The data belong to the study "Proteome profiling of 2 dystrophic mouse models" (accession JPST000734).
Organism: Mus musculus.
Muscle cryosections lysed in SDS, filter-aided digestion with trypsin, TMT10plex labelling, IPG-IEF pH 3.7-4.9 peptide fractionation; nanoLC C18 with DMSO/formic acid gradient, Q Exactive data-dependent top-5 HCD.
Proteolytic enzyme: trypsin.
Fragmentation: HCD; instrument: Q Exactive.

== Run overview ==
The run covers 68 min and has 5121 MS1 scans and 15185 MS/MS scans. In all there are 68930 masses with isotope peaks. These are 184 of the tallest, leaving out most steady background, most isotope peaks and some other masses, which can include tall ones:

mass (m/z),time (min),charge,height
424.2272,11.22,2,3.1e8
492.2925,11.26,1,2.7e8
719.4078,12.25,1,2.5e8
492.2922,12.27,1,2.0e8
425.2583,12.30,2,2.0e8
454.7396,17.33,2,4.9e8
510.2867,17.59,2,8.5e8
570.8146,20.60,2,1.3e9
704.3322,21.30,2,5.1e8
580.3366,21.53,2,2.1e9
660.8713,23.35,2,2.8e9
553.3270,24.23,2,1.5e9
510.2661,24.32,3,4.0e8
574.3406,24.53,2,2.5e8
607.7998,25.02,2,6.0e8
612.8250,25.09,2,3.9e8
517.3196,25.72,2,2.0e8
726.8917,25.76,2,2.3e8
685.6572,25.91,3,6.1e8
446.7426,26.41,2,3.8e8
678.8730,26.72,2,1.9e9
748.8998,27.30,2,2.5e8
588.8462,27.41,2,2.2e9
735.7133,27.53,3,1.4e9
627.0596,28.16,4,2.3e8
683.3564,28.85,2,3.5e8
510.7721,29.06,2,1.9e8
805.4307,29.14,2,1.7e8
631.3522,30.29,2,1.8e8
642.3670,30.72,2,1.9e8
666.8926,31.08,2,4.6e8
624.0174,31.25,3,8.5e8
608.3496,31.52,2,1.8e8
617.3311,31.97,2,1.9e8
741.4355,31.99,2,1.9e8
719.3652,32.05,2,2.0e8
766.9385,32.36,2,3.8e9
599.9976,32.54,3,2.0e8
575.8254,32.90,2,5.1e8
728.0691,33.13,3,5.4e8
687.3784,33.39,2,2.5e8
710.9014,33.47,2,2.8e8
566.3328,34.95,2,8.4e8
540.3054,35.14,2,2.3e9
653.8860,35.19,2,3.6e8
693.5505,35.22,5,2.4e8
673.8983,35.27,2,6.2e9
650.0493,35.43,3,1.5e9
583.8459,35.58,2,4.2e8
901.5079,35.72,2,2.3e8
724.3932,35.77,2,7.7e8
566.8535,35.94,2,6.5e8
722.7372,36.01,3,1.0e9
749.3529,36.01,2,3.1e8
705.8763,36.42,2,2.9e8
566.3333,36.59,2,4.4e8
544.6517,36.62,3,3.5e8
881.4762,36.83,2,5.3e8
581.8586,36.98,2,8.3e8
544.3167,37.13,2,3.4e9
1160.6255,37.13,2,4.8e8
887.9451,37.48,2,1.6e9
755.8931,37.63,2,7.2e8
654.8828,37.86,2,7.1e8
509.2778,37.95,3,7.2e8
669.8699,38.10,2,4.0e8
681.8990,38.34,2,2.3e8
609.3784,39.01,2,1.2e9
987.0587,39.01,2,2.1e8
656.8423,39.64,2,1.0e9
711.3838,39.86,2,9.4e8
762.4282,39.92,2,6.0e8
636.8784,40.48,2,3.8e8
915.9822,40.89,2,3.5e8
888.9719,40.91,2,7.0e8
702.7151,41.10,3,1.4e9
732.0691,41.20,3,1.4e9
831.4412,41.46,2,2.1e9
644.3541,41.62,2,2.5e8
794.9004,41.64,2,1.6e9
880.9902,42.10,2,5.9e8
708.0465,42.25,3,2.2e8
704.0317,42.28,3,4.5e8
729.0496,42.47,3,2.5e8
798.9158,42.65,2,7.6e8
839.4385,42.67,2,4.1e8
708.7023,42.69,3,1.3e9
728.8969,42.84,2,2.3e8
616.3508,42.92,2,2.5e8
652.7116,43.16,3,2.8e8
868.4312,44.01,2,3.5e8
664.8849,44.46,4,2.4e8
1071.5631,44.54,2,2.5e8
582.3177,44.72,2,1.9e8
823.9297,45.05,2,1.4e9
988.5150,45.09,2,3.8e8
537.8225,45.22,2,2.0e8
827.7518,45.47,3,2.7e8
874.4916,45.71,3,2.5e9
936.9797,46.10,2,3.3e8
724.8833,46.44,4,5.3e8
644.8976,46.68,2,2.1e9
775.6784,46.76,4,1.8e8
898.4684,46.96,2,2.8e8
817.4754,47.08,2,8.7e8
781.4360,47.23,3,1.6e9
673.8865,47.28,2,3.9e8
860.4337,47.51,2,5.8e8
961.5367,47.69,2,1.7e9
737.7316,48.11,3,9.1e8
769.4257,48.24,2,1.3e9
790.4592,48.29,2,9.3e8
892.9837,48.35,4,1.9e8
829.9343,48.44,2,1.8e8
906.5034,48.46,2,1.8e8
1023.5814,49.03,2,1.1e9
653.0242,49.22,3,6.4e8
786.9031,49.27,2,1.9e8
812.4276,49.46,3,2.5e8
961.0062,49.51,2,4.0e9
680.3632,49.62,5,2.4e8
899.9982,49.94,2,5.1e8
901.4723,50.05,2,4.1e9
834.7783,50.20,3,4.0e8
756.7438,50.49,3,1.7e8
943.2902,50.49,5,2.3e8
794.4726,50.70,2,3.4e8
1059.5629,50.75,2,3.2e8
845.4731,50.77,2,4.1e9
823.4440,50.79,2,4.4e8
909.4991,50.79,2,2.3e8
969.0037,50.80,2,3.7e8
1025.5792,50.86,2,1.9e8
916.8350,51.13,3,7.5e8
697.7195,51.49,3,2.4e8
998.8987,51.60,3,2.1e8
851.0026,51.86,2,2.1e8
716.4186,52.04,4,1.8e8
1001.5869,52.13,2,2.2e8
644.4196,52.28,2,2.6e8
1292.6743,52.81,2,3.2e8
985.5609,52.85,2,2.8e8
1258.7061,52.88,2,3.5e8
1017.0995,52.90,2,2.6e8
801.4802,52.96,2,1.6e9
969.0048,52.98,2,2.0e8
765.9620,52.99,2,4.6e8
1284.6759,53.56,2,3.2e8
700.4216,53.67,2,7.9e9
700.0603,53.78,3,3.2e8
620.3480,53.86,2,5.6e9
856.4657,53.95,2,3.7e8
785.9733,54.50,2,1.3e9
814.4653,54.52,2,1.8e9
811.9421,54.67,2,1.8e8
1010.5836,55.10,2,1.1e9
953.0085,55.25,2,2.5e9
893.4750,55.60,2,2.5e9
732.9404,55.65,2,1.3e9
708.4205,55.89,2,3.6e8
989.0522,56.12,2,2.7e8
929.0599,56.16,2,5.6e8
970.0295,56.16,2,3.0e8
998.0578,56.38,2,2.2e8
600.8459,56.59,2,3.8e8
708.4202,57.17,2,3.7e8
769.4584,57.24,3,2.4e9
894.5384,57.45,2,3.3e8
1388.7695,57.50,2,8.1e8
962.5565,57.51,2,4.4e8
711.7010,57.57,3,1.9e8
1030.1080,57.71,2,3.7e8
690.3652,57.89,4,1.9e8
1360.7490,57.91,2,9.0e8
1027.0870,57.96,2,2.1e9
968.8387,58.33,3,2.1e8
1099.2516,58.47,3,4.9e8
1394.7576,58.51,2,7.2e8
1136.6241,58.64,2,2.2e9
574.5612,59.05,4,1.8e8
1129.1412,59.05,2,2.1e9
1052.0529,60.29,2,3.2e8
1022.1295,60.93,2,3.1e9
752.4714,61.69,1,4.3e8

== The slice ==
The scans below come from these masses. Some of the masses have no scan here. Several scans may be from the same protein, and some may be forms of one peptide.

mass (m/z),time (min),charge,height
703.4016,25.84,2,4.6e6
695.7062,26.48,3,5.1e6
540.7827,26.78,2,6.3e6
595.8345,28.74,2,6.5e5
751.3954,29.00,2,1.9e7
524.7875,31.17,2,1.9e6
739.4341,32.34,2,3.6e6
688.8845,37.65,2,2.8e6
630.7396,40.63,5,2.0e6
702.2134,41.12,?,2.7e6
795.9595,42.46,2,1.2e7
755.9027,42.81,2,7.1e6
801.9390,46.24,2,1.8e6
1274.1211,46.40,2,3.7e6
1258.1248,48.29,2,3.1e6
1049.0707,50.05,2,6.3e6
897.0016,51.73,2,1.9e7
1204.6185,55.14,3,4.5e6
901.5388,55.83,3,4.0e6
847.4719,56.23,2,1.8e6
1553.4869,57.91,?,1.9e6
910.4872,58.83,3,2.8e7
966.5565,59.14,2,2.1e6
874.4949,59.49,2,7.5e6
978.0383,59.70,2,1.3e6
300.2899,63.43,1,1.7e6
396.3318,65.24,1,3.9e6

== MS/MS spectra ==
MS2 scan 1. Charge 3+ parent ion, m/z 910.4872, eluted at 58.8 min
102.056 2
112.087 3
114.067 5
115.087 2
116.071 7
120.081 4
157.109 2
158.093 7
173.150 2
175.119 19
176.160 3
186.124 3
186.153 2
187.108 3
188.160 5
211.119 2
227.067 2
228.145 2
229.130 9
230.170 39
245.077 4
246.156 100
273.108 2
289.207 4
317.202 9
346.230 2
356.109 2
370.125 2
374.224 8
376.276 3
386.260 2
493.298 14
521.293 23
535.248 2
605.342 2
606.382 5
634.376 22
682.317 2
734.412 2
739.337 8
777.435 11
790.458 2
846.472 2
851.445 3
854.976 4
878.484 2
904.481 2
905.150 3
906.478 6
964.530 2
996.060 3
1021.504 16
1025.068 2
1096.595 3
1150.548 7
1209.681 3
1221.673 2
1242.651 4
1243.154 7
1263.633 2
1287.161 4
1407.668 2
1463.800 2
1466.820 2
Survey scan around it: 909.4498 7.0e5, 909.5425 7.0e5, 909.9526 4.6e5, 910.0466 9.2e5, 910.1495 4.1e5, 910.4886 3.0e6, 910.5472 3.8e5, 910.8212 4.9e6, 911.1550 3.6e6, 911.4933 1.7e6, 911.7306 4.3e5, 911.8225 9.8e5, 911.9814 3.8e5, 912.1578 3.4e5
Sequence: (tmt)-SGFIE(me)EDELGSILK(tmt)GFSSDAR
Reliability: fairly high, 90%
From: Parvalbumin alpha (Pvalb, P32848)
Peak assignments: 102.056 (imm. E) | 112.087 (imm. R-NH3) | 120.081 (imm. F) | 157.109 (y1-H2O) | 158.093 (y1-NH3) | 175.119 (y1) | 227.067 (int. ED-H2O) | 228.145 (y2-H2O) | 229.130 (y2-NH3) | 230.170 (cleaved tag) | 245.077 (int. ED) | 246.156 (y2) | 273.108 (int. E(me)E) | 289.207 (a1) | 317.202 (b1) | 346.230 (a2) | 374.224 (b2) | 493.298 (a3) | 521.293 (b3) | 535.248 (y5) | 605.342 (y9++) | 606.382 (a4) | 634.376 (b4) | 682.317 (y6) | 739.337 (y7) | 777.435 (b5) | 790.458 (y13++) | 854.976 (y14++) | 878.484 (a6) | 904.481 (p-H2O+++) | 906.478 (b6) | 996.060 (b14++) | 1021.504 (b7) | 1096.595 (y8) | 1150.548 (b8) | 1209.681 (y9) | 1242.651 (b19++) | 1243.154 (b19++ 13C) | 1263.633 (b9) | 1466.820 (y12)

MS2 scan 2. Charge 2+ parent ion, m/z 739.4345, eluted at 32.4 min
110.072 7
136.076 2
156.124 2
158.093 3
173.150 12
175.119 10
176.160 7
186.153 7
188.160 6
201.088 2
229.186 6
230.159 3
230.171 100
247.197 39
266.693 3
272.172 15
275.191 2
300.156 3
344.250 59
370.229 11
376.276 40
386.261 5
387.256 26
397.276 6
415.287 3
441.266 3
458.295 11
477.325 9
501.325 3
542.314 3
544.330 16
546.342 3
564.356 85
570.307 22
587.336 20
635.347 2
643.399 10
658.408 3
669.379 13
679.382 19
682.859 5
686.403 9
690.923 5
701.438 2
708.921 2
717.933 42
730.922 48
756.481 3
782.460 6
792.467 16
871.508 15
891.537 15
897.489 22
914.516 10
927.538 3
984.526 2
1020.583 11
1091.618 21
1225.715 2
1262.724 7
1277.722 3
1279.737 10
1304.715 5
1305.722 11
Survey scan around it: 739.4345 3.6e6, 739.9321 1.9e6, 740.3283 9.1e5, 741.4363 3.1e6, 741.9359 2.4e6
Sequence: (tmt)-R(cit)AEVLDSTK(tmt)
Reliability: fairly high, 90%
From: Cytochrome b-c1 complex subunit Rieske, mitochondrial (Uqcrfs1, Q9CR68)
Peak assignments: 201.088 (int. AE) | 230.171 (cleaved tag) | 300.156 (int. AEV) | 376.276 (y1) | 387.256 (b1) | 441.266 (b2-NH3) | 458.295 (b2) | 477.325 (y2) | 546.342 (y3-H2O) | 564.356 (y3) | 570.307 (b3-NH3) | 587.336 (b3) | 658.408 (a4) | 669.379 (b4-NH3) | 679.382 (y4) | 686.403 (b4) | 730.922 (p-NH3++) | 782.460 (b5-NH3) | 792.467 (y5) | 891.537 (y6) | 897.489 (b6-NH3) | 914.516 (b6) | 984.526 (b7-NH3) | 1020.583 (y7) | 1091.618 (y8)

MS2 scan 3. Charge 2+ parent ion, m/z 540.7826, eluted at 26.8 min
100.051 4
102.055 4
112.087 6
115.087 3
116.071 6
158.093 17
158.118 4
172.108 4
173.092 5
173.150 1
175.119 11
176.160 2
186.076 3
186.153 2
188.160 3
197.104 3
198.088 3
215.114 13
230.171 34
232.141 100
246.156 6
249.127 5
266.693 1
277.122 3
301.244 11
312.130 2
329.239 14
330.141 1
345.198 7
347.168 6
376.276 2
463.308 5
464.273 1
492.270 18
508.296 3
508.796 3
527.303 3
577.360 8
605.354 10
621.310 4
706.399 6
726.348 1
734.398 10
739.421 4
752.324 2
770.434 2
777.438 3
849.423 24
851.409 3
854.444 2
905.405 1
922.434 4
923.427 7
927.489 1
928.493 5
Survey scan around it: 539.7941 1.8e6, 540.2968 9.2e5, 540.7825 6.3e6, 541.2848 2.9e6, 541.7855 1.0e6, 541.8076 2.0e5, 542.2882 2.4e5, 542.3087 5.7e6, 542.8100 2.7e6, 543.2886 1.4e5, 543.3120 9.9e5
Sequence: (tmt)-VM(diox)LEDGR
Reliability: fairly high, 90%
From: Polyadenylate-binding protein (Pabpc4, Q6PHQ9)
Peak assignments: 102.055 (imm. E) | 112.087 (imm. R-NH3) | 158.093 (y1-NH3) | 175.119 (y1) | 215.114 (y2-NH3) | 230.171 (cleaved tag) | 232.141 (y2) | 249.127 (int. M(diox)L-CO) | 277.122 (int. M(diox)L) | 301.244 (a1) | 329.239 (b1) | 330.141 (y3-NH3) | 347.168 (y3) | 464.273 (a2) | 492.270 (b2) | 577.360 (a3) | 605.354 (b3) | 706.399 (a4) | 734.398 (b4) | 752.324 (y6) | 849.423 (b5)

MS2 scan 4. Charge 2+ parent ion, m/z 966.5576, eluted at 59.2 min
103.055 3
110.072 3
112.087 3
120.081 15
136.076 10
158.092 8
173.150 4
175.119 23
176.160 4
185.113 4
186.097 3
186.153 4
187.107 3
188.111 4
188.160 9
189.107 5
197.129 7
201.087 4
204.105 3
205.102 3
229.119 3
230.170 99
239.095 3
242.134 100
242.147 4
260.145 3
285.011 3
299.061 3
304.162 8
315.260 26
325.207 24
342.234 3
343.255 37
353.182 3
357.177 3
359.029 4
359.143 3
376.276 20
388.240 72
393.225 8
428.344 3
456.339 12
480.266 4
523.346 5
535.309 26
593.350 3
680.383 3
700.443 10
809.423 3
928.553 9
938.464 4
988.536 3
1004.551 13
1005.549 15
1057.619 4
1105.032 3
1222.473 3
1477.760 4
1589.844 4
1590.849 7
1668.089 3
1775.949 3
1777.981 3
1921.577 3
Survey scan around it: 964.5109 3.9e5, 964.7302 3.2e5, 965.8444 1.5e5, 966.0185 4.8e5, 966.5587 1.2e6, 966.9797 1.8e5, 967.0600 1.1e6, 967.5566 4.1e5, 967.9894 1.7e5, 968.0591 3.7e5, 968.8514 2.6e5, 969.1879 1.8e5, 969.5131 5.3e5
Sequence: unassigned

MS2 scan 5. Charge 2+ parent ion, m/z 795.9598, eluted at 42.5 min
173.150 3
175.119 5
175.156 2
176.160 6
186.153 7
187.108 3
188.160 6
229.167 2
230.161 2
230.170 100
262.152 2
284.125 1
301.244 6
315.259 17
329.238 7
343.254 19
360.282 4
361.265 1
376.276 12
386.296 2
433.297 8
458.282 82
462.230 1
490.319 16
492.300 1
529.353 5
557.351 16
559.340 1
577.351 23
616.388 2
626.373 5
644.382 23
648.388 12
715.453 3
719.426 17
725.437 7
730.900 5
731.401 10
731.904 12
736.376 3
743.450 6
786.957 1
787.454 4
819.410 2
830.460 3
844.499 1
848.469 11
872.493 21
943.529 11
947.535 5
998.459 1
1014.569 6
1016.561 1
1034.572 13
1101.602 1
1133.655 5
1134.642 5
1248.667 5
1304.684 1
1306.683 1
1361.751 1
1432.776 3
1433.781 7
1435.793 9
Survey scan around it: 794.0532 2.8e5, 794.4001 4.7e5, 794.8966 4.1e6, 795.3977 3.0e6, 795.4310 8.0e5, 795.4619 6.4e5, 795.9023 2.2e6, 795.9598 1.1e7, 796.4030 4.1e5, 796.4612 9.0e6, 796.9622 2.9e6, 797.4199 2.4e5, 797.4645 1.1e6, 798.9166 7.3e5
Sequence: (tmt)-IDVSVEAASGGK(tmt)
Reliability: high, 99%
From: Dihydrolipoyl dehydrogenase, mitochondrial (Dld, O08749)
Peak assignments: 187.108 (int. VS) | 230.170 (cleaved tag) | 315.259 (a1) | 343.254 (b1) | 376.276 (y1) | 433.297 (y2) | 458.282 (b2) | 490.319 (y3) | 529.353 (a3) | 557.351 (b3) | 559.340 (y4-H2O) | 577.351 (y4) | 616.388 (a4) | 626.373 (b4-H2O) | 644.382 (b4) | 648.388 (y5) | 715.453 (a5) | 719.426 (y6) | 725.437 (b5-H2O) | 743.450 (b5) | 786.957 (p-H2O++) | 830.460 (y7-H2O) | 844.499 (a6) | 848.469 (y7) | 872.493 (b6) | 943.529 (b7) | 947.535 (y8) | 1014.569 (b8) | 1016.561 (y9-H2O) | 1034.572 (y9) | 1101.602 (b9) | 1248.667 (y11)

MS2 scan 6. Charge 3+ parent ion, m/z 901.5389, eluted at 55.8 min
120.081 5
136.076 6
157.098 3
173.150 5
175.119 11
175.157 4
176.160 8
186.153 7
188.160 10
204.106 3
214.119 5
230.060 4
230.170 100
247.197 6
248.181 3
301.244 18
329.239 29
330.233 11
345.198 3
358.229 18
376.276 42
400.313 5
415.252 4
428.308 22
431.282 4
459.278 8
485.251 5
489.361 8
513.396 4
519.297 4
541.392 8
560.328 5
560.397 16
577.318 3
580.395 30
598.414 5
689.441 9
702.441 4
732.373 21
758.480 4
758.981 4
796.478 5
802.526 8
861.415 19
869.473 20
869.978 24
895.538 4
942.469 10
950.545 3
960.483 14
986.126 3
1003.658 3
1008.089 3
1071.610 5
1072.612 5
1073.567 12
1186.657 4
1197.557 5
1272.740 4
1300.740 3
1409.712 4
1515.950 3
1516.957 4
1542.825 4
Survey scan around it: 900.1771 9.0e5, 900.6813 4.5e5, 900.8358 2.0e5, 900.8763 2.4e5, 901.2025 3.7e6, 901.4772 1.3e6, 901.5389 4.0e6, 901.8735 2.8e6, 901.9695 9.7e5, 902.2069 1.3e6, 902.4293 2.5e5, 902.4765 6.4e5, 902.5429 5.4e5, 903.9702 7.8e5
Sequence: (tmt)-QTTGDEVLIIQDK(tmt)LEAIK(tmt) with an M+1 precursor
Reliability: high, 99%
From: Dystonin (Dst, Q91ZU6)
Peak assignments: 230.170 (cleaved tag) | 330.233 (a1) | 358.229 (b1) | 376.276 (y1) | 431.282 (a2) | 459.278 (b2) | 489.361 (y2) | 560.328 (b3) | 560.397 (y3) | 580.395 (y6++) | 689.441 (y4) | 732.373 (b5) | 758.480 (y9++) | 758.981 (y9++ 13C) | 802.526 (y5) | 861.415 (b6) | 942.469 (b7-H2O) | 950.545 (b13++) | 960.483 (b7) | 1071.610 (b15++) | 1073.567 (b8) | 1186.657 (b9) | 1515.950 (y9) | 1516.957 (y9 13C) | 1542.825 (b12)

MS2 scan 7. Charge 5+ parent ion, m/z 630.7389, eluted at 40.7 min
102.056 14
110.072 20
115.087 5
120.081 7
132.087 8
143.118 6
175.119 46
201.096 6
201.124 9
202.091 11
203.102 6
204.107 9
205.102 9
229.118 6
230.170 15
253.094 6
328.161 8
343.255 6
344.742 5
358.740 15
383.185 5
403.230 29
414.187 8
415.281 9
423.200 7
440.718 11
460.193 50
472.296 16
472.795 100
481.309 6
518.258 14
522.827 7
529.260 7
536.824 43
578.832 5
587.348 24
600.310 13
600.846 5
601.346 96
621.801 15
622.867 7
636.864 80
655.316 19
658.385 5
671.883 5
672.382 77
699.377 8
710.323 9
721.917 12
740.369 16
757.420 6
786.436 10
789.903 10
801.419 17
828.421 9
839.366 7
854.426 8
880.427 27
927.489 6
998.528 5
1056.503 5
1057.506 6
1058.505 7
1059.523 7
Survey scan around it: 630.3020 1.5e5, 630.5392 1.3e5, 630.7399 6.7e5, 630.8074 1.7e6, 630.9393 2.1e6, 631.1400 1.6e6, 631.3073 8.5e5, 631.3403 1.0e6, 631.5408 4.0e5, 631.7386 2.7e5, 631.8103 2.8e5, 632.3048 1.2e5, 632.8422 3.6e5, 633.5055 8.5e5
Sequence: (tmt)-K(tmt)EIDQEAAVEVSQLRDPQHDLDR
Reliability: high, 99%
From: Cytochrome b-c1 complex subunit Rieske, mitochondrial (Uqcrfs1, Q9CR68)
Peak assignments: 102.056 (imm. E) | 110.072 (imm. H) | 175.119 (y1) | 201.124 (int. ID-CO) | 229.118 (int. ID) | 230.170 (cleaved tag) | 253.094 (int. HD) | 328.161 (y5++) | 358.740 (b2++) | 383.185 (y6-H2O++) | 403.230 (y3) | 415.281 (b3++) | 440.718 (y7++) | 472.795 (b4++) | 518.258 (y4) | 536.824 (b5++) | 601.346 (b6++) | 636.864 (b7++) | 655.316 (y5) | 672.382 (b8++) | 721.917 (b9++) | 740.369 (y12++) | 757.420 (b16+++) | 786.436 (b10++) | 789.903 (y13++) | 854.426 (y14++) | 880.427 (y7)

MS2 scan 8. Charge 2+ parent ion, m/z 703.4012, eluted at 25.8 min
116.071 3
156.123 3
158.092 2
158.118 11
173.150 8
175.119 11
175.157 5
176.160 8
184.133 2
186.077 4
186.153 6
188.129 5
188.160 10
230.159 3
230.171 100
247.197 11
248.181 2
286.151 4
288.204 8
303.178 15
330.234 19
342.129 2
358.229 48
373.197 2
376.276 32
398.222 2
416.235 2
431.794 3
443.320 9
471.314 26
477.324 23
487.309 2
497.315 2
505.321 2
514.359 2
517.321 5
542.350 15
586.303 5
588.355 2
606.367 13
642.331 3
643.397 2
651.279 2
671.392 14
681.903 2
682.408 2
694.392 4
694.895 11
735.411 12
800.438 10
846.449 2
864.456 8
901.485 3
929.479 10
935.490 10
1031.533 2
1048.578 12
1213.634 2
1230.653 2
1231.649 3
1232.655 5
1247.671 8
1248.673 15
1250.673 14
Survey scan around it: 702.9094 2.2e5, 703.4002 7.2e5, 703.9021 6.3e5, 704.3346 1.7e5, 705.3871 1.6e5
Sequence: (tmt)-QLAEEETK(tmt)
Reliability: high, 99%
From: E3 ubiquitin-protein ligase HUWE1 (Huwe1, Q7TMY8)
Peak assignments: 230.171 (cleaved tag) | 330.234 (a1) | 358.229 (b1) | 376.276 (y1) | 443.320 (a2) | 471.314 (b2) | 477.324 (y2) | 514.359 (a3) | 542.350 (b3) | 588.355 (y3-H2O) | 606.367 (y3) | 643.397 (a4) | 671.392 (b4) | 694.392 (p-H2O++) | 694.895 (p-NH3++) | 735.411 (y4) | 800.438 (b5) | 846.449 (y5-H2O) | 864.456 (y5) | 901.485 (a6) | 929.479 (b6) | 935.490 (y6) | 1048.578 (y7)

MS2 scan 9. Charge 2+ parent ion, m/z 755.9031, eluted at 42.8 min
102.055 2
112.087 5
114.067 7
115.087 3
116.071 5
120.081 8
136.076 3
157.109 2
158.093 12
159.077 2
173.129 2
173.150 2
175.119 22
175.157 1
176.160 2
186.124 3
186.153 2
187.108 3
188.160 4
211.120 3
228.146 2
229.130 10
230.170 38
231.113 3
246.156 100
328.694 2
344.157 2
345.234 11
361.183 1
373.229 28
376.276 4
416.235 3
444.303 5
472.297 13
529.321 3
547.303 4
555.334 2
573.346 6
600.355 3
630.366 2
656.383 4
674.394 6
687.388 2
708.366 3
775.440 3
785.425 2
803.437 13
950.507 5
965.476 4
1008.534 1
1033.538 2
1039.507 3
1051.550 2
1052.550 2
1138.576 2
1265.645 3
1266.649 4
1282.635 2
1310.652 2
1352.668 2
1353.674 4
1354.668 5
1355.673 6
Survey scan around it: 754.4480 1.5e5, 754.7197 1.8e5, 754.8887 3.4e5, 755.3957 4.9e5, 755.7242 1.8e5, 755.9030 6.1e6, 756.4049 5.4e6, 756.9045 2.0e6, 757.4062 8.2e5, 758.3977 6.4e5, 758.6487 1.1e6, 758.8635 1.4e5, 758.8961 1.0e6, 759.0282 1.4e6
Sequence: (tmt)-E(me)VTTEFTVDAR
Reliability: fairly high, 90%
From: Filamin-C (Flnc, Q8VHX6)
Peak assignments: 102.055 (imm. E) | 112.087 (imm. R-NH3) | 120.081 (imm. F) | 157.109 (y1-H2O) | 158.093 (y1-NH3) | 175.119 (y1) | 228.146 (y2-H2O) | 229.130 (y2-NH3) | 230.170 (cleaved tag) | 246.156 (y2) | 344.157 (y3-NH3) | 345.234 (a1) | 361.183 (y3) | 373.229 (b1) | 444.303 (a2) | 472.297 (b2) | 555.334 (b3-H2O) | 573.346 (b3) | 656.383 (b4-H2O) | 674.394 (b4) | 708.366 (y6) | 775.440 (a5) | 785.425 (b5-H2O) | 803.437 (b5) | 950.507 (b6) | 1033.538 (b7-H2O) | 1039.507 (y9) | 1051.550 (b7) | 1052.550 (b7 13C) | 1138.576 (y10) | 1265.645 (b9) | 1266.649 (b9 13C)

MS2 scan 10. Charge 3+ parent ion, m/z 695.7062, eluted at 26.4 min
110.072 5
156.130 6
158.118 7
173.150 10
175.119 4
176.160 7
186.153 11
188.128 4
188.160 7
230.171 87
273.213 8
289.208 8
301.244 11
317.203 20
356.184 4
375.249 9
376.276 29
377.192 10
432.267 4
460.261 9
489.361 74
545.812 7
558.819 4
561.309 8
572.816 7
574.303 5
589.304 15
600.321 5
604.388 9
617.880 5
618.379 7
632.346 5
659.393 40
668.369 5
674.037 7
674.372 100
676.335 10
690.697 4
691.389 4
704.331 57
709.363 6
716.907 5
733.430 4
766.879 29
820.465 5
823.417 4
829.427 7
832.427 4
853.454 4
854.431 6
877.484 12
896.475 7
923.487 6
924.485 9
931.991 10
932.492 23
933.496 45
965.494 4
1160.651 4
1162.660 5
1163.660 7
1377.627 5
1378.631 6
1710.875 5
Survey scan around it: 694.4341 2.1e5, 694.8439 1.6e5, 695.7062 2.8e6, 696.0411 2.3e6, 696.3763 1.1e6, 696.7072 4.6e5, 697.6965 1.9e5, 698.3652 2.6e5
Sequence: (tmt)-SE(me)EDM(ox)K(tmt)GSEDLK(tmt)
Reliability: fairly high, 85%
Other possibilities: (tmt)-SEE(me)DM(ox)K(tmt)GSEDLK(tmt) [very low, 5%]
The site of the modification is ambiguous.
From: Myoglobin (Mb, P04247)
Peak assignments (first sequence): 230.171 (cleaved tag) | 289.208 (a1) | 317.203 (b1) | 376.276 (y1) | 432.267 (a2) | 460.261 (b2) | 489.361 (y2) | 561.309 (a3) | 589.304 (b3) | 604.388 (y3) | 617.880 (y7++) | 618.379 (y7++ 13C) | 659.393 (y8-CH4SO++) | 674.372 (p-CH4SO+++) | 676.335 (a4) | 691.389 (y8++) | 704.331 (b4) | 733.430 (y4) | 820.465 (y5) | 877.484 (y6)

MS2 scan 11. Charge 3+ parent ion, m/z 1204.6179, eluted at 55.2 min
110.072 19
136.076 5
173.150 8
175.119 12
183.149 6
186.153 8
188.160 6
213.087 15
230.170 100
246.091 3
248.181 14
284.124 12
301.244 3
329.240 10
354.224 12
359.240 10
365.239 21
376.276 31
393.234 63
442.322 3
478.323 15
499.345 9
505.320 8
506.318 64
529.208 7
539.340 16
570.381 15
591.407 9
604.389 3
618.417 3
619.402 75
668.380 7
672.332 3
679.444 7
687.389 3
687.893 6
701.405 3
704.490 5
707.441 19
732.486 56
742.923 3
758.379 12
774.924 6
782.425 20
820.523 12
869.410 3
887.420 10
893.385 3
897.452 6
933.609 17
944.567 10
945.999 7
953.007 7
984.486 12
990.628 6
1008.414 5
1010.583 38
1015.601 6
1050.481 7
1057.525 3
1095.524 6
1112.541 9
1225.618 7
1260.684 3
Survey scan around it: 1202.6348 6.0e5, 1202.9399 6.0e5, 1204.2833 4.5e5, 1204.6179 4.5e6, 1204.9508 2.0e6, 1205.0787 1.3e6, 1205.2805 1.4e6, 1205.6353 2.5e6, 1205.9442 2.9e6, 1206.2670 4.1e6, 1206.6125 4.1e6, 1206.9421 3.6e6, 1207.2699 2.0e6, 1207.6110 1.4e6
Sequence: (tmt)-VLGAHILGPGAGEMVNE(me)AALALEYGASC(cam)E(me)DIAR
Reliability: very low, 10%
Other possibilities: (tmt)-VLGAHILGPGAGEMVNE(me)AALALE(me)YGASC(cam)EDIAR [very low, 10%]; (tmt)-VLGAHILGPGAGEMVNEAALALE(me)YGASC(cam)E(me)DIAR [very low, 10%]
The site of the modification is ambiguous.
From: Dihydrolipoyl dehydrogenase, mitochondrial (Dld, O08749), if the peptide is right
Peak assignments (first sequence): 110.072 (imm. H) | 136.076 (imm. Y) | 175.119 (y1) | 230.170 (cleaved tag) | 301.244 (a1) | 329.240 (b1) | 354.224 (b5++) | 359.240 (y3) | 442.322 (b2) | 499.345 (b3) | 570.381 (b4) | 679.444 (a5) | 701.405 (b13++) | 707.441 (b5) | 820.523 (b6) | 933.609 (b7) | 990.628 (b8)

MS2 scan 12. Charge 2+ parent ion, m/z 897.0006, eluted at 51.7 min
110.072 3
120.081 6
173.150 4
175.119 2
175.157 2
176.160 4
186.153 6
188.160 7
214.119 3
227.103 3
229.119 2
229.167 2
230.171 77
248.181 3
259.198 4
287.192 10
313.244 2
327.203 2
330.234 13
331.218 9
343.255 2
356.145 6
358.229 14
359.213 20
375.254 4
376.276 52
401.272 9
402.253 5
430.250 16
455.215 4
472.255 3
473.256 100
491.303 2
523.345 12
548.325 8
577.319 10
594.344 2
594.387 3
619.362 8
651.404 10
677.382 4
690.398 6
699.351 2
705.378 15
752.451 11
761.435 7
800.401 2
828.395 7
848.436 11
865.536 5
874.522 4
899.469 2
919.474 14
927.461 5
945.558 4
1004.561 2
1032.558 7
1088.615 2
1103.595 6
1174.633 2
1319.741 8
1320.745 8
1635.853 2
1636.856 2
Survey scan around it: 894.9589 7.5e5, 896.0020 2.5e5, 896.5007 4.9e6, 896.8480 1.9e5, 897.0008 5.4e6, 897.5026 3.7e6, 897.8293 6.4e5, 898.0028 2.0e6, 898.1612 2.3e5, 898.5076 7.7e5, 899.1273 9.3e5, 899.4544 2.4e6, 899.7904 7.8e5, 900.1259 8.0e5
Sequence: (tmt)-EAFQE(me)ALAAAGDK(tmt)
Reliability: fairly high, 90%
From: Thioredoxin (Txn, P10639)
Peak assignments: 120.081 (imm. F) | 214.119 (int. AAA) | 230.171 (cleaved tag) | 327.203 (int. ALAA) | 331.218 (a1) | 359.213 (b1) | 376.276 (y1) | 402.253 (a2) | 430.250 (b2) | 491.303 (y2) | 548.325 (y3) | 577.319 (b3) | 619.362 (y4) | 677.382 (a4) | 690.398 (y5) | 705.378 (b4) | 761.435 (y6) | 848.436 (b5) | 874.522 (y7) | 919.474 (b6) | 945.558 (y8) | 1004.561 (a7) | 1032.558 (b7) | 1088.615 (y9) | 1103.595 (b8) | 1174.633 (b9)

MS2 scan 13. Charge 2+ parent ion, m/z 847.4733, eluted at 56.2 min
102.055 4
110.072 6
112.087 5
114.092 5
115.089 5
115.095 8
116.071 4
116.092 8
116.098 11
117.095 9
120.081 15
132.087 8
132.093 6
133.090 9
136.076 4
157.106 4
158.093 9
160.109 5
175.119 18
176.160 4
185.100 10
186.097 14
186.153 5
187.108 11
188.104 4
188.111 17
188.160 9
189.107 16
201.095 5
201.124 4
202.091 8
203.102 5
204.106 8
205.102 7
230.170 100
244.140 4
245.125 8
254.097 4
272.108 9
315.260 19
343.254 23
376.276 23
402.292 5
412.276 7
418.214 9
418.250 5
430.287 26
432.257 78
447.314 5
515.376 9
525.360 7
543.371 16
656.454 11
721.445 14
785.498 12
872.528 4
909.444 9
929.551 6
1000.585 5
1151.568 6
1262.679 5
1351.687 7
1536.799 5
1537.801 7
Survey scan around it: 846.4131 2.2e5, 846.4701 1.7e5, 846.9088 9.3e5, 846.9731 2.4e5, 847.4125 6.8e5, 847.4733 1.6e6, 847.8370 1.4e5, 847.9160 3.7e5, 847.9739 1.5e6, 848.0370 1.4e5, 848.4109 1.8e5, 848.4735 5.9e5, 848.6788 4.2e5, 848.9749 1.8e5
Sequence: (tmt)-ISILESGAFDGLSR
Reliability: high, 99%
From: Leucine-rich repeats and immunoglobulin-like domains protein 1 (Lrig1, P70193)
Peak assignments: 102.055 (imm. E) | 112.087 (imm. R-NH3) | 120.081 (imm. F) | 158.093 (y1-NH3) | 175.119 (y1) | 201.124 (int. SI) | 230.170 (cleaved tag) | 244.140 (y2-H2O) | 245.125 (y2-NH3) | 315.260 (a1) | 343.254 (b1) | 402.292 (a2) | 412.276 (b2-H2O) | 430.287 (b2) | 432.257 (y4) | 515.376 (a3) | 525.360 (b3-H2O) | 543.371 (b3) | 656.454 (b4) | 785.498 (b5) | 872.528 (b6) | 909.444 (y9) | 929.551 (b7) | 1000.585 (b8) | 1151.568 (y11) | 1262.679 (b10) | 1351.687 (y13)

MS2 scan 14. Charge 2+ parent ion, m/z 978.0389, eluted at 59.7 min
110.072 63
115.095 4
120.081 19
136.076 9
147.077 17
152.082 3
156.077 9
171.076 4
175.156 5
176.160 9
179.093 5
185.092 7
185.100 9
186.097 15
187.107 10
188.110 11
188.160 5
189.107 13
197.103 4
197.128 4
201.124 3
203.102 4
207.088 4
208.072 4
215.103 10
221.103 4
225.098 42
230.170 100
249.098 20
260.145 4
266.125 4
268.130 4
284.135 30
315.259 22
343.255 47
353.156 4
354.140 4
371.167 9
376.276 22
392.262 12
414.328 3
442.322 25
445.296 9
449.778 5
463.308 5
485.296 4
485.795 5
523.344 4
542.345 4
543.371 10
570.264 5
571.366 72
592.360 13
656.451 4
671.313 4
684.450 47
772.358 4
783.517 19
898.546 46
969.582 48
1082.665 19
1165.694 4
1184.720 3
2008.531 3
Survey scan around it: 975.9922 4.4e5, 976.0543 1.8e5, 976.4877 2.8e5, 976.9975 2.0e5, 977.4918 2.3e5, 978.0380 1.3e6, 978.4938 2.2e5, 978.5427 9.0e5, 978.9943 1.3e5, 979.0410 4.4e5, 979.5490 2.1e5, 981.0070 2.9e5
Sequence: (tmt)-IVEIVDAITTTAQSHQ
Reliability: high, 99%
From: ATP-dependent 6-phosphofructokinase, muscle type (Pfkm, P47857)
Peak assignments: 110.072 (imm. H) | 147.077 (y1) | 185.092 (int. TT-H2O) | 187.107 (int. VD-CO) | 197.103 (int. SH-CO) | 203.102 (int. TT) | 207.088 (int. SH-H2O) | 215.103 (int. VD) | 225.098 (int. SH) | 230.170 (cleaved tag) | 266.125 (y2-H2O) | 284.135 (y2) | 315.259 (a1) | 343.255 (b1) | 353.156 (y3-H2O) | 354.140 (y3-NH3) | 371.167 (y3) | 414.328 (a2) | 442.322 (b2) | 543.371 (a3) | 570.264 (y5) | 571.366 (b3) | 656.451 (a4) | 671.313 (y6) | 684.450 (b4) | 772.358 (y7) | 783.517 (b5) | 898.546 (b6) | 969.582 (b7) | 1082.665 (b8) | 1165.694 (b9-H2O)

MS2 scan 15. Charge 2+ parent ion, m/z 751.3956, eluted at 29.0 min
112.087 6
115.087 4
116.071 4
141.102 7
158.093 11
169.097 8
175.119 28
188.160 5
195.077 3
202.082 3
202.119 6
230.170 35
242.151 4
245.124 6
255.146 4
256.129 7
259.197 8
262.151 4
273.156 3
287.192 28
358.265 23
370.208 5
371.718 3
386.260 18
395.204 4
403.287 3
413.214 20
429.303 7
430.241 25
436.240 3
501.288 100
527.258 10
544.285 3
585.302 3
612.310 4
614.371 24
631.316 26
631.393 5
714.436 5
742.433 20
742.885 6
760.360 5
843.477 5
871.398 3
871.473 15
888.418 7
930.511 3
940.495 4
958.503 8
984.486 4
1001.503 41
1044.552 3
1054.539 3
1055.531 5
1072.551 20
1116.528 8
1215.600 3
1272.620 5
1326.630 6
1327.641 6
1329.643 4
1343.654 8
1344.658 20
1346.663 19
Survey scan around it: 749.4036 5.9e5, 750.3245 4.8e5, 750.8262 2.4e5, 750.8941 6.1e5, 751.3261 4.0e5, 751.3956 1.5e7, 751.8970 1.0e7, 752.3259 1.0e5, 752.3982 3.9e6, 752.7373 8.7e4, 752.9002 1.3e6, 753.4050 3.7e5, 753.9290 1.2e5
Sequence: (tmt)-GVDLQESNPASR
Reliability: high, 99%
From: Ras-related protein Rab-5C (Rab5c, P35278)
Peak assignments: 112.087 (imm. R-NH3) | 141.102 (int. PA-CO) | 158.093 (y1-NH3) | 169.097 (int. PA) | 175.119 (y1) | 202.082 (int. SN) | 230.170 (cleaved tag) | 242.151 (int. LQ) | 245.124 (y2-NH3) | 256.129 (int. PAS) | 259.197 (a1) | 262.151 (y2) | 287.192 (b1) | 358.265 (a2) | 386.260 (b2) | 413.214 (y4-NH3) | 430.241 (y4) | 501.288 (b3) | 527.258 (y5-NH3) | 544.285 (y5) | 614.371 (b4) | 631.316 (y6) | 714.436 (a5) | 742.433 (b5) | 742.885 (p-NH3++) | 760.360 (y7) | 843.477 (a6) | 871.398 (y8-NH3) | 871.473 (b6) | 888.418 (y8) | 930.511 (a7) | 940.495 (b7-H2O) | 958.503 (b7) | 1001.503 (y9) | 1044.552 (a8) | 1054.539 (b8-H2O) | 1055.531 (b8-NH3) | 1072.551 (b8) | 1116.528 (y10) | 1215.600 (y11)

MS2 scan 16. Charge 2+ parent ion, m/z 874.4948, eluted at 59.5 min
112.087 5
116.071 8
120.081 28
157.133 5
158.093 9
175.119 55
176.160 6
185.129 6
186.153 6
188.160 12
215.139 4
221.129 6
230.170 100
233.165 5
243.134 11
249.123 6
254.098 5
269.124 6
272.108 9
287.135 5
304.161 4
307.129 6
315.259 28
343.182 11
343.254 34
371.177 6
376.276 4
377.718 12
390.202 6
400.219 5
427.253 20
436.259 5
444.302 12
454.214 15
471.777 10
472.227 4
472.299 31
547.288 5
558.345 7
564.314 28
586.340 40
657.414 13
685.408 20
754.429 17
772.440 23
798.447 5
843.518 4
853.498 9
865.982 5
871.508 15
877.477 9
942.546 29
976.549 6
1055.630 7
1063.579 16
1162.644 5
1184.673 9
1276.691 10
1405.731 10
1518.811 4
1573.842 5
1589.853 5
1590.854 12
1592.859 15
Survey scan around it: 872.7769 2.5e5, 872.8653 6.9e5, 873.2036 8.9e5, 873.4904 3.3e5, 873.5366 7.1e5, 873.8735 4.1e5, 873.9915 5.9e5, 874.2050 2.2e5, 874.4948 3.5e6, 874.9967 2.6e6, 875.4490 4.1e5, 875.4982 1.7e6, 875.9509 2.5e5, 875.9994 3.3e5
Sequence: (tmt)-LENVSVALEFLER
Reliability: high, 99%
From: Filamin-C (Flnc, Q8VHX6)
Peak assignments: 112.087 (imm. R-NH3) | 120.081 (imm. F) | 157.133 (int. AL-CO) | 158.093 (y1-NH3) | 175.119 (y1) | 185.129 (int. AL) | 215.139 (int. LE-CO) | 230.170 (cleaved tag) | 243.134 (int. LE) | 287.135 (y2-NH3) | 304.161 (y2) | 315.259 (a1) | 343.254 (b1) | 390.202 (int. LEF) | 400.219 (y3-NH3) | 444.302 (a2) | 472.299 (b2) | 547.288 (y4-NH3) | 558.345 (a3) | 564.314 (y4) | 586.340 (b3) | 657.414 (a4) | 685.408 (b4) | 754.429 (b5-H2O) | 772.440 (b5) | 843.518 (a6) | 853.498 (b6-H2O) | 865.982 (p-NH3++) | 871.508 (b6) | 877.477 (y7) | 942.546 (b7) | 976.549 (y8) | 1055.630 (b8) | 1063.579 (y9) | 1162.644 (y10) | 1184.673 (b9) | 1276.691 (y11) | 1405.731 (y12)

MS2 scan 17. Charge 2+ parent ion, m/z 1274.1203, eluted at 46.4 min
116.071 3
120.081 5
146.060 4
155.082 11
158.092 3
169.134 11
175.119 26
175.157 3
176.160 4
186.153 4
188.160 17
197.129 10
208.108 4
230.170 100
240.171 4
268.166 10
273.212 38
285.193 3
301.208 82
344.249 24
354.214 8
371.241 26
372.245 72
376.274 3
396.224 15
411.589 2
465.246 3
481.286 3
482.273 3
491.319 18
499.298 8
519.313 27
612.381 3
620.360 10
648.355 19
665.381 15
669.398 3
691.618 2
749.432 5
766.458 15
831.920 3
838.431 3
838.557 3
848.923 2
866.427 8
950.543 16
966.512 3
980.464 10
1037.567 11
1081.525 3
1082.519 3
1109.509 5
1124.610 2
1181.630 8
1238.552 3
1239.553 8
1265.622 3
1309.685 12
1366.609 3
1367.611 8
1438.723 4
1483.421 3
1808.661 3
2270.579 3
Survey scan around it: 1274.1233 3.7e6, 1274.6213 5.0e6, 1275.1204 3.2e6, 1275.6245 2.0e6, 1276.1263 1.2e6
Sequence: (tmt)-AAFEW(diox)NEEGAGSSPSPGLQPVR
Reliability: fairly high, 90%
From: Pigment epithelium-derived factor (Serpinf1, P97298)
Peak assignments: 120.081 (imm. F) | 155.082 (int. PG) | 158.092 (y1-NH3) | 169.134 (int. PV-CO) | 175.119 (y1) | 197.129 (int. PV) | 230.170 (cleaved tag) | 268.166 (int. PGL) | 273.212 (a1) | 301.208 (b1) | 344.249 (a2) | 354.214 (y3-NH3) | 371.241 (y3) | 372.245 (b2) | 396.224 (int. PGLQ) | 481.286 (y4-H2O) | 482.273 (y4-NH3) | 491.319 (a3) | 499.298 (y4) | 519.313 (b3) | 612.381 (y5) | 620.360 (a4) | 648.355 (b4) | 669.398 (y6) | 749.432 (y7-NH3) | 766.458 (y7) | 838.431 (a5) | 866.427 (b5) | 950.543 (y9) | 980.464 (b6) | 1037.567 (y10) | 1109.509 (b7) | 1124.610 (y11) | 1181.630 (y12) | 1238.552 (b8) | 1309.685 (y14) | 1366.609 (b10) | 1438.723 (y15)

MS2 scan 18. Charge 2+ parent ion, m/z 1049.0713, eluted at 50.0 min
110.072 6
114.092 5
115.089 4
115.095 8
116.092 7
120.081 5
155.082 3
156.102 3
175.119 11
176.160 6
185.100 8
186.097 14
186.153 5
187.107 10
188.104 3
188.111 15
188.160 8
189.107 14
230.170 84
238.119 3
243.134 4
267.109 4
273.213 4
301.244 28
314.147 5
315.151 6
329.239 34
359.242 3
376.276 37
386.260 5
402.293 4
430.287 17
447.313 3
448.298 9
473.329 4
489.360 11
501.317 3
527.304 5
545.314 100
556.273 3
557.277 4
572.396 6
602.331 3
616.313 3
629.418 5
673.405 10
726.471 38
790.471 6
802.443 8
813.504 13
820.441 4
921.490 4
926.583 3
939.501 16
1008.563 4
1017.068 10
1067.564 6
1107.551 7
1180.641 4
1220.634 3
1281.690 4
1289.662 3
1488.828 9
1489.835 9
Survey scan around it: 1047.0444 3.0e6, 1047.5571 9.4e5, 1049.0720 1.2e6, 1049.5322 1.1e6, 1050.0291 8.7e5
Sequence: none found

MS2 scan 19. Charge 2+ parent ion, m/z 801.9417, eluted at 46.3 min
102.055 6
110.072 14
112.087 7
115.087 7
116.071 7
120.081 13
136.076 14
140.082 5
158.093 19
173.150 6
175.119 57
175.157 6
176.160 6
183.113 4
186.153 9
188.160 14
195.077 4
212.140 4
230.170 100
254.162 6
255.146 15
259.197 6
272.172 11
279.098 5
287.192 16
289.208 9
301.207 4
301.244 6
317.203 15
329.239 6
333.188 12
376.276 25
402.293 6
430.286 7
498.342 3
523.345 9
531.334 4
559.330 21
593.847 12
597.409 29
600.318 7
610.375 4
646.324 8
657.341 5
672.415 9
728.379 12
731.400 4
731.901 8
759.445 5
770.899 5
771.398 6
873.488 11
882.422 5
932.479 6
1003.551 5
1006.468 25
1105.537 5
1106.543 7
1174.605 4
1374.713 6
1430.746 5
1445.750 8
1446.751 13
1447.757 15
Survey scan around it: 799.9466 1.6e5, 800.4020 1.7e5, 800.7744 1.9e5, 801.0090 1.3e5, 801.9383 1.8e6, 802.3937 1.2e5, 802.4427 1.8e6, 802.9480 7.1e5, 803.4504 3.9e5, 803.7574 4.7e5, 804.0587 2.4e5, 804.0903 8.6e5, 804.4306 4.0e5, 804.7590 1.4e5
Sequence: (tmt)-GPSEGAYDVILPR
Reliability: high, 99%
From: G-protein coupled receptor family C group 5 member C (Gprc5c, Q8K3J9)
Peak assignments: 102.055 (imm. E) | 112.087 (imm. R-NH3) | 136.076 (imm. Y) | 158.093 (y1-NH3) | 175.119 (y1) | 230.170 (cleaved tag) | 254.162 (y2-H2O) | 255.146 (y2-NH3) | 259.197 (a1) | 272.172 (y2) | 287.192 (b1) | 498.342 (y4) | 597.409 (y5) | 600.318 (b4) | 657.341 (b5) | 728.379 (b6) | 1003.551 (y9) | 1006.468 (b8) | 1105.537 (b9)

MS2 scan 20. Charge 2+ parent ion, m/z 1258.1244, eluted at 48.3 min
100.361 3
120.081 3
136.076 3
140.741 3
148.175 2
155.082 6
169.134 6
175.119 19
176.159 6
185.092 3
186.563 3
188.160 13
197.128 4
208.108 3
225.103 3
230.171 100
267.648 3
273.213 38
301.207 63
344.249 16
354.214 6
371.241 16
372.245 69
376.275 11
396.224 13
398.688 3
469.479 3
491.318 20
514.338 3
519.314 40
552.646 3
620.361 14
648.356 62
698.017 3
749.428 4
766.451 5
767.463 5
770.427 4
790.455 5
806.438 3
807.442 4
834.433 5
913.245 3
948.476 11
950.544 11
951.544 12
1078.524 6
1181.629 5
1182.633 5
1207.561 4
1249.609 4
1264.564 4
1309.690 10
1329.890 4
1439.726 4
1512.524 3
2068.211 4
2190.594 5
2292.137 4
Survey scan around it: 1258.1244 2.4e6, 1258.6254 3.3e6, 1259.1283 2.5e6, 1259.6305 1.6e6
Compared with scan 17, this peptide measures about 31.99 Da lighter. Recurring here: that scan's b3, b4, y1, y3, y7, y9, y12 and y14. Shifted by that mass: scan 17's b5 to 834.433, b6 to 948.476.
Sequence: (tmt)-AAFEWNEEGAGSSPSPGLQPVR
Reliability: high, 99%
From: Pigment epithelium-derived factor (Serpinf1, P97298)
Peak assignments: 120.081 (imm. F) | 155.082 (int. PG) | 169.134 (int. PV-CO) | 175.119 (y1) | 185.092 (int. SP) | 197.128 (int. PV) | 230.171 (cleaved tag) | 273.213 (a1) | 301.207 (b1) | 344.249 (a2) | 354.214 (y3-NH3) | 371.241 (y3) | 372.245 (b2) | 396.224 (int. PGLQ) | 491.318 (a3) | 519.314 (b3) | 620.361 (a4) | 648.356 (b4) | 749.428 (y7-NH3) | 766.451 (y7) | 806.438 (a5) | 834.433 (b5) | 948.476 (b6) | 950.544 (y9) | 951.544 (y9 13C) | 1181.629 (y12) | 1182.633 (y12 13C) | 1249.609 (p-NH3++) | 1309.690 (y14)

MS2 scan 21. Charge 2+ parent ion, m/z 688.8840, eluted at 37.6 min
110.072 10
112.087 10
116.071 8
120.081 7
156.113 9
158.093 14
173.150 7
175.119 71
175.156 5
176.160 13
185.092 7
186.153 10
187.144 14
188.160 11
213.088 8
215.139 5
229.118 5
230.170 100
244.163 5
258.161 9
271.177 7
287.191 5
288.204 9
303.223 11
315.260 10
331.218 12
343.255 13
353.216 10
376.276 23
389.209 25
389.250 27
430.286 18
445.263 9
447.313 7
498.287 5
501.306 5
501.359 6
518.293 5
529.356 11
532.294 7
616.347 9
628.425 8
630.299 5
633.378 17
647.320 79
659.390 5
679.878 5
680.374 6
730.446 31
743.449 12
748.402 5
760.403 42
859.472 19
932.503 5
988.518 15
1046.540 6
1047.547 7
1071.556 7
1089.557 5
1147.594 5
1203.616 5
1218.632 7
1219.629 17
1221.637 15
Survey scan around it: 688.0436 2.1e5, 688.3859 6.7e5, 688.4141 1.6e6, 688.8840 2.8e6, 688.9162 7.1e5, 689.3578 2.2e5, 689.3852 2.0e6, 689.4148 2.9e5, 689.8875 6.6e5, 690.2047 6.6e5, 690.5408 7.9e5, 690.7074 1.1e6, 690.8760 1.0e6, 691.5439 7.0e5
Sequence: (tmt)-TNSDIVETLR
Reliability: high, 99%
From: Myocyte-specific enhancer factor 2A (Mef2a, Q60929) (or a close relative)
Peak assignments: 112.087 (imm. R-NH3) | 158.093 (y1-NH3) | 175.119 (y1) | 187.144 (int. TL-CO) | 215.139 (int. TL) | 229.118 (int. DI) | 230.170 (cleaved tag) | 271.177 (y2-NH3) | 288.204 (y2) | 303.223 (a1) | 331.218 (b1) | 389.250 (y3) | 445.263 (b2) | 518.293 (y4) | 532.294 (b3) | 630.299 (b4-NH3) | 647.320 (b4) | 679.878 (p-H2O++) | 680.374 (p-NH3++) | 730.446 (y6) | 760.403 (b5) | 859.472 (b6) | 932.503 (y8) | 988.518 (b7) | 1046.540 (y9) | 1047.547 (y9 13C) | 1071.556 (b8-H2O) | 1089.557 (b8)
Probably co-isolated: (tmt)-LSVVDQEK(tmt) (2+, m/z 688.41): 376.276 (y1) | 430.286 (b2) | 529.356 (b3) | 628.425 (b4) | 633.378 (y3) | 743.449 (b5) | 748.402 (y4)

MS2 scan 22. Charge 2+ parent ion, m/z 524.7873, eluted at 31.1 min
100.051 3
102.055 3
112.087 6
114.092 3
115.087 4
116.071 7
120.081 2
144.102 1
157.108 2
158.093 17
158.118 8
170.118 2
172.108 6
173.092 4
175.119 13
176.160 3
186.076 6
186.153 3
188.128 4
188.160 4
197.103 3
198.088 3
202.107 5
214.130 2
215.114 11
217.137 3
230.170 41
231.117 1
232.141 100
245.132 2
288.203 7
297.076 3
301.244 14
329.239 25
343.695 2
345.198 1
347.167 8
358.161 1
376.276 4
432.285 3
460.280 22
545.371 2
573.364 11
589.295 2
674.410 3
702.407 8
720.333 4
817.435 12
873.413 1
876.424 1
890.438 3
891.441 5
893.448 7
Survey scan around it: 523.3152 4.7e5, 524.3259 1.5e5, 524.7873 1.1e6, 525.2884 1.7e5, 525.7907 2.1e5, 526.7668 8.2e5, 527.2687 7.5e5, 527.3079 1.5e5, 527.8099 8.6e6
Against scan 3, the neutral mass is about 31.99 Da lighter. Recurring here: scan 3's b1, y1, y2 and y3. Shifted by that mass: that scan's b2 to 460.280, b3 to 573.364, b4 to 702.407, b5 to 817.435, y6 to 720.333.
Sequence: (tmt)-VMLEDGR
Reliability: high, 99%
From: Polyadenylate-binding protein (Pabpc4, Q6PHQ9)
Peak assignments: 102.055 (imm. E) | 112.087 (imm. R-NH3) | 157.108 (y1-H2O) | 158.093 (y1-NH3) | 175.119 (y1) | 214.130 (y2-H2O) | 215.114 (y2-NH3) | 217.137 (int. ML-CO) | 230.170 (cleaved tag) | 232.141 (y2) | 245.132 (int. ML) | 301.244 (a1) | 329.239 (b1) | 347.167 (y3) | 358.161 (int. LED) | 432.285 (a2) | 460.280 (b2) | 545.371 (a3) | 573.364 (b3) | 589.295 (y5) | 674.410 (a4) | 702.407 (b4) | 720.333 (y6) | 817.435 (b5)

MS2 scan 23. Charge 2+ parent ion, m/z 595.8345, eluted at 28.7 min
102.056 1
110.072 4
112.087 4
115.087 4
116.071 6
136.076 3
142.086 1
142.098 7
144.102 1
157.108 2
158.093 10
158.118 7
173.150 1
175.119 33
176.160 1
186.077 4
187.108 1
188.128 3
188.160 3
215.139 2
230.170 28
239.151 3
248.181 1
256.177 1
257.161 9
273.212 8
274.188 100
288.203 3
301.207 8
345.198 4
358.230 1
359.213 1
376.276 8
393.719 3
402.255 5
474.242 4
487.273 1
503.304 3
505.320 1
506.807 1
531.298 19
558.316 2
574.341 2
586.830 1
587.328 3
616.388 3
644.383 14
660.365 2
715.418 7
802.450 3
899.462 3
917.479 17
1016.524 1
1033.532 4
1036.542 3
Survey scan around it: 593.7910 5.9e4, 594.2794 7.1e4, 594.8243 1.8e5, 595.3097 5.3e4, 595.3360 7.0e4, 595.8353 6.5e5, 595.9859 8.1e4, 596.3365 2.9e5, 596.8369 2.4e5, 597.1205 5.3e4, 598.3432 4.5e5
Sequence: (tmt)-ATELASDVR
Reliability: high, 99%
From: Nebulin-related-anchoring protein (Nrap, Q80XB4)
Peak assignments: 102.056 (imm. E) | 112.087 (imm. R-NH3) | 157.108 (y1-H2O) | 158.093 (y1-NH3) | 175.119 (y1) | 230.170 (cleaved tag) | 256.177 (y2-H2O) | 257.161 (y2-NH3) | 273.212 (a1) | 274.188 (y2) | 301.207 (b1) | 402.255 (b2) | 503.304 (a3) | 531.298 (b3) | 586.830 (p-H2O++) | 616.388 (a4) | 644.383 (b4) | 660.365 (y6) | 715.418 (b5) | 802.450 (b6) | 899.462 (b7-H2O) | 917.479 (b7)

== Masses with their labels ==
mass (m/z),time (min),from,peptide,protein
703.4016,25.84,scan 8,(tmt)-QLAEEETK(tmt),Huwe1
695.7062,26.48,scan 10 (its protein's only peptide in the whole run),(tmt)-SE(me)EDM(ox)K(tmt)GSEDLK(tmt) (site uncertain),Mb (rests on one peptide)
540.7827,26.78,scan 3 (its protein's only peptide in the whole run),(tmt)-VM(diox)LEDGR,Pabpc4 (rests on one peptide)
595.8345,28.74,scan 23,(tmt)-ATELASDVR,Nrap
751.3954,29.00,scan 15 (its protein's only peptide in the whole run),(tmt)-GVDLQESNPASR,Rab5c (rests on one peptide)
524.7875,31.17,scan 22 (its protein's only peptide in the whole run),(tmt)-VMLEDGR,Pabpc4 (rests on one peptide)
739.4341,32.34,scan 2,(tmt)-R(cit)AEVLDSTK(tmt),Uqcrfs1
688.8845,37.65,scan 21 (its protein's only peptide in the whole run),(tmt)-TNSDIVETLR,Mef2a (or a close relative) (rests on one peptide)
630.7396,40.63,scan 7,(tmt)-K(tmt)EIDQEAAVEVSQLRDPQHDLDR,Uqcrfs1
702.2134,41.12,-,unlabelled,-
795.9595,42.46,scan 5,(tmt)-IDVSVEAASGGK(tmt),Dld
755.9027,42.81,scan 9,(tmt)-E(me)VTTEFTVDAR,Flnc
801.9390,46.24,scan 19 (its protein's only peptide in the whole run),(tmt)-GPSEGAYDVILPR,Gprc5c (rests on one peptide)
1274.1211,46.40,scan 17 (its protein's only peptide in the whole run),(tmt)-AAFEW(diox)NEEGAGSSPSPGLQPVR,Serpinf1 (rests on one peptide)
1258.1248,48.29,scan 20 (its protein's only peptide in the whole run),(tmt)-AAFEWNEEGAGSSPSPGLQPVR,Serpinf1 (rests on one peptide)
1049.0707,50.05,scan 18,unlabelled,-
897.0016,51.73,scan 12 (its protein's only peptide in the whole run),(tmt)-EAFQE(me)ALAAAGDK(tmt),Txn (rests on one peptide)
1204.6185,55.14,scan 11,(tmt)-VLGAHILGPGAGEMVNE(me)AALALEYGASC(cam)E(me)DIAR (only a guess),"Dld, if the peptide is right"
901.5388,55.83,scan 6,(tmt)-QTTGDEVLIIQDK(tmt)LEAIK(tmt) with an M+1 precursor,Dst
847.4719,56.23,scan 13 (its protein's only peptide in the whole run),(tmt)-ISILESGAFDGLSR,Lrig1 (rests on one peptide)
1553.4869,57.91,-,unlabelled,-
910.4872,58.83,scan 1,(tmt)-SGFIE(me)EDELGSILK(tmt)GFSSDAR,Pvalb
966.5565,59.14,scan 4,unlabelled,-
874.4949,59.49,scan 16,(tmt)-LENVSVALEFLER,Flnc
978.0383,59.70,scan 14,(tmt)-IVEIVDAITTTAQSHQ,Pfkm
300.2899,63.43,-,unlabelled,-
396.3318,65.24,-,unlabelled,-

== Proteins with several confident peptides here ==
- Scans 2 and 7: 2 peptides of Cytochrome b-c1 complex subunit Rieske, mitochondrial (Uqcrfs1, Q9CR68). These scans cover residues 93-101 and 182-204 of its 274 residues.
- Scans 9 and 16: 2 peptides of Filamin-C (Flnc, Q8VHX6). These scans cover residues 98-110 and 1269-1279 of its 2726 residues.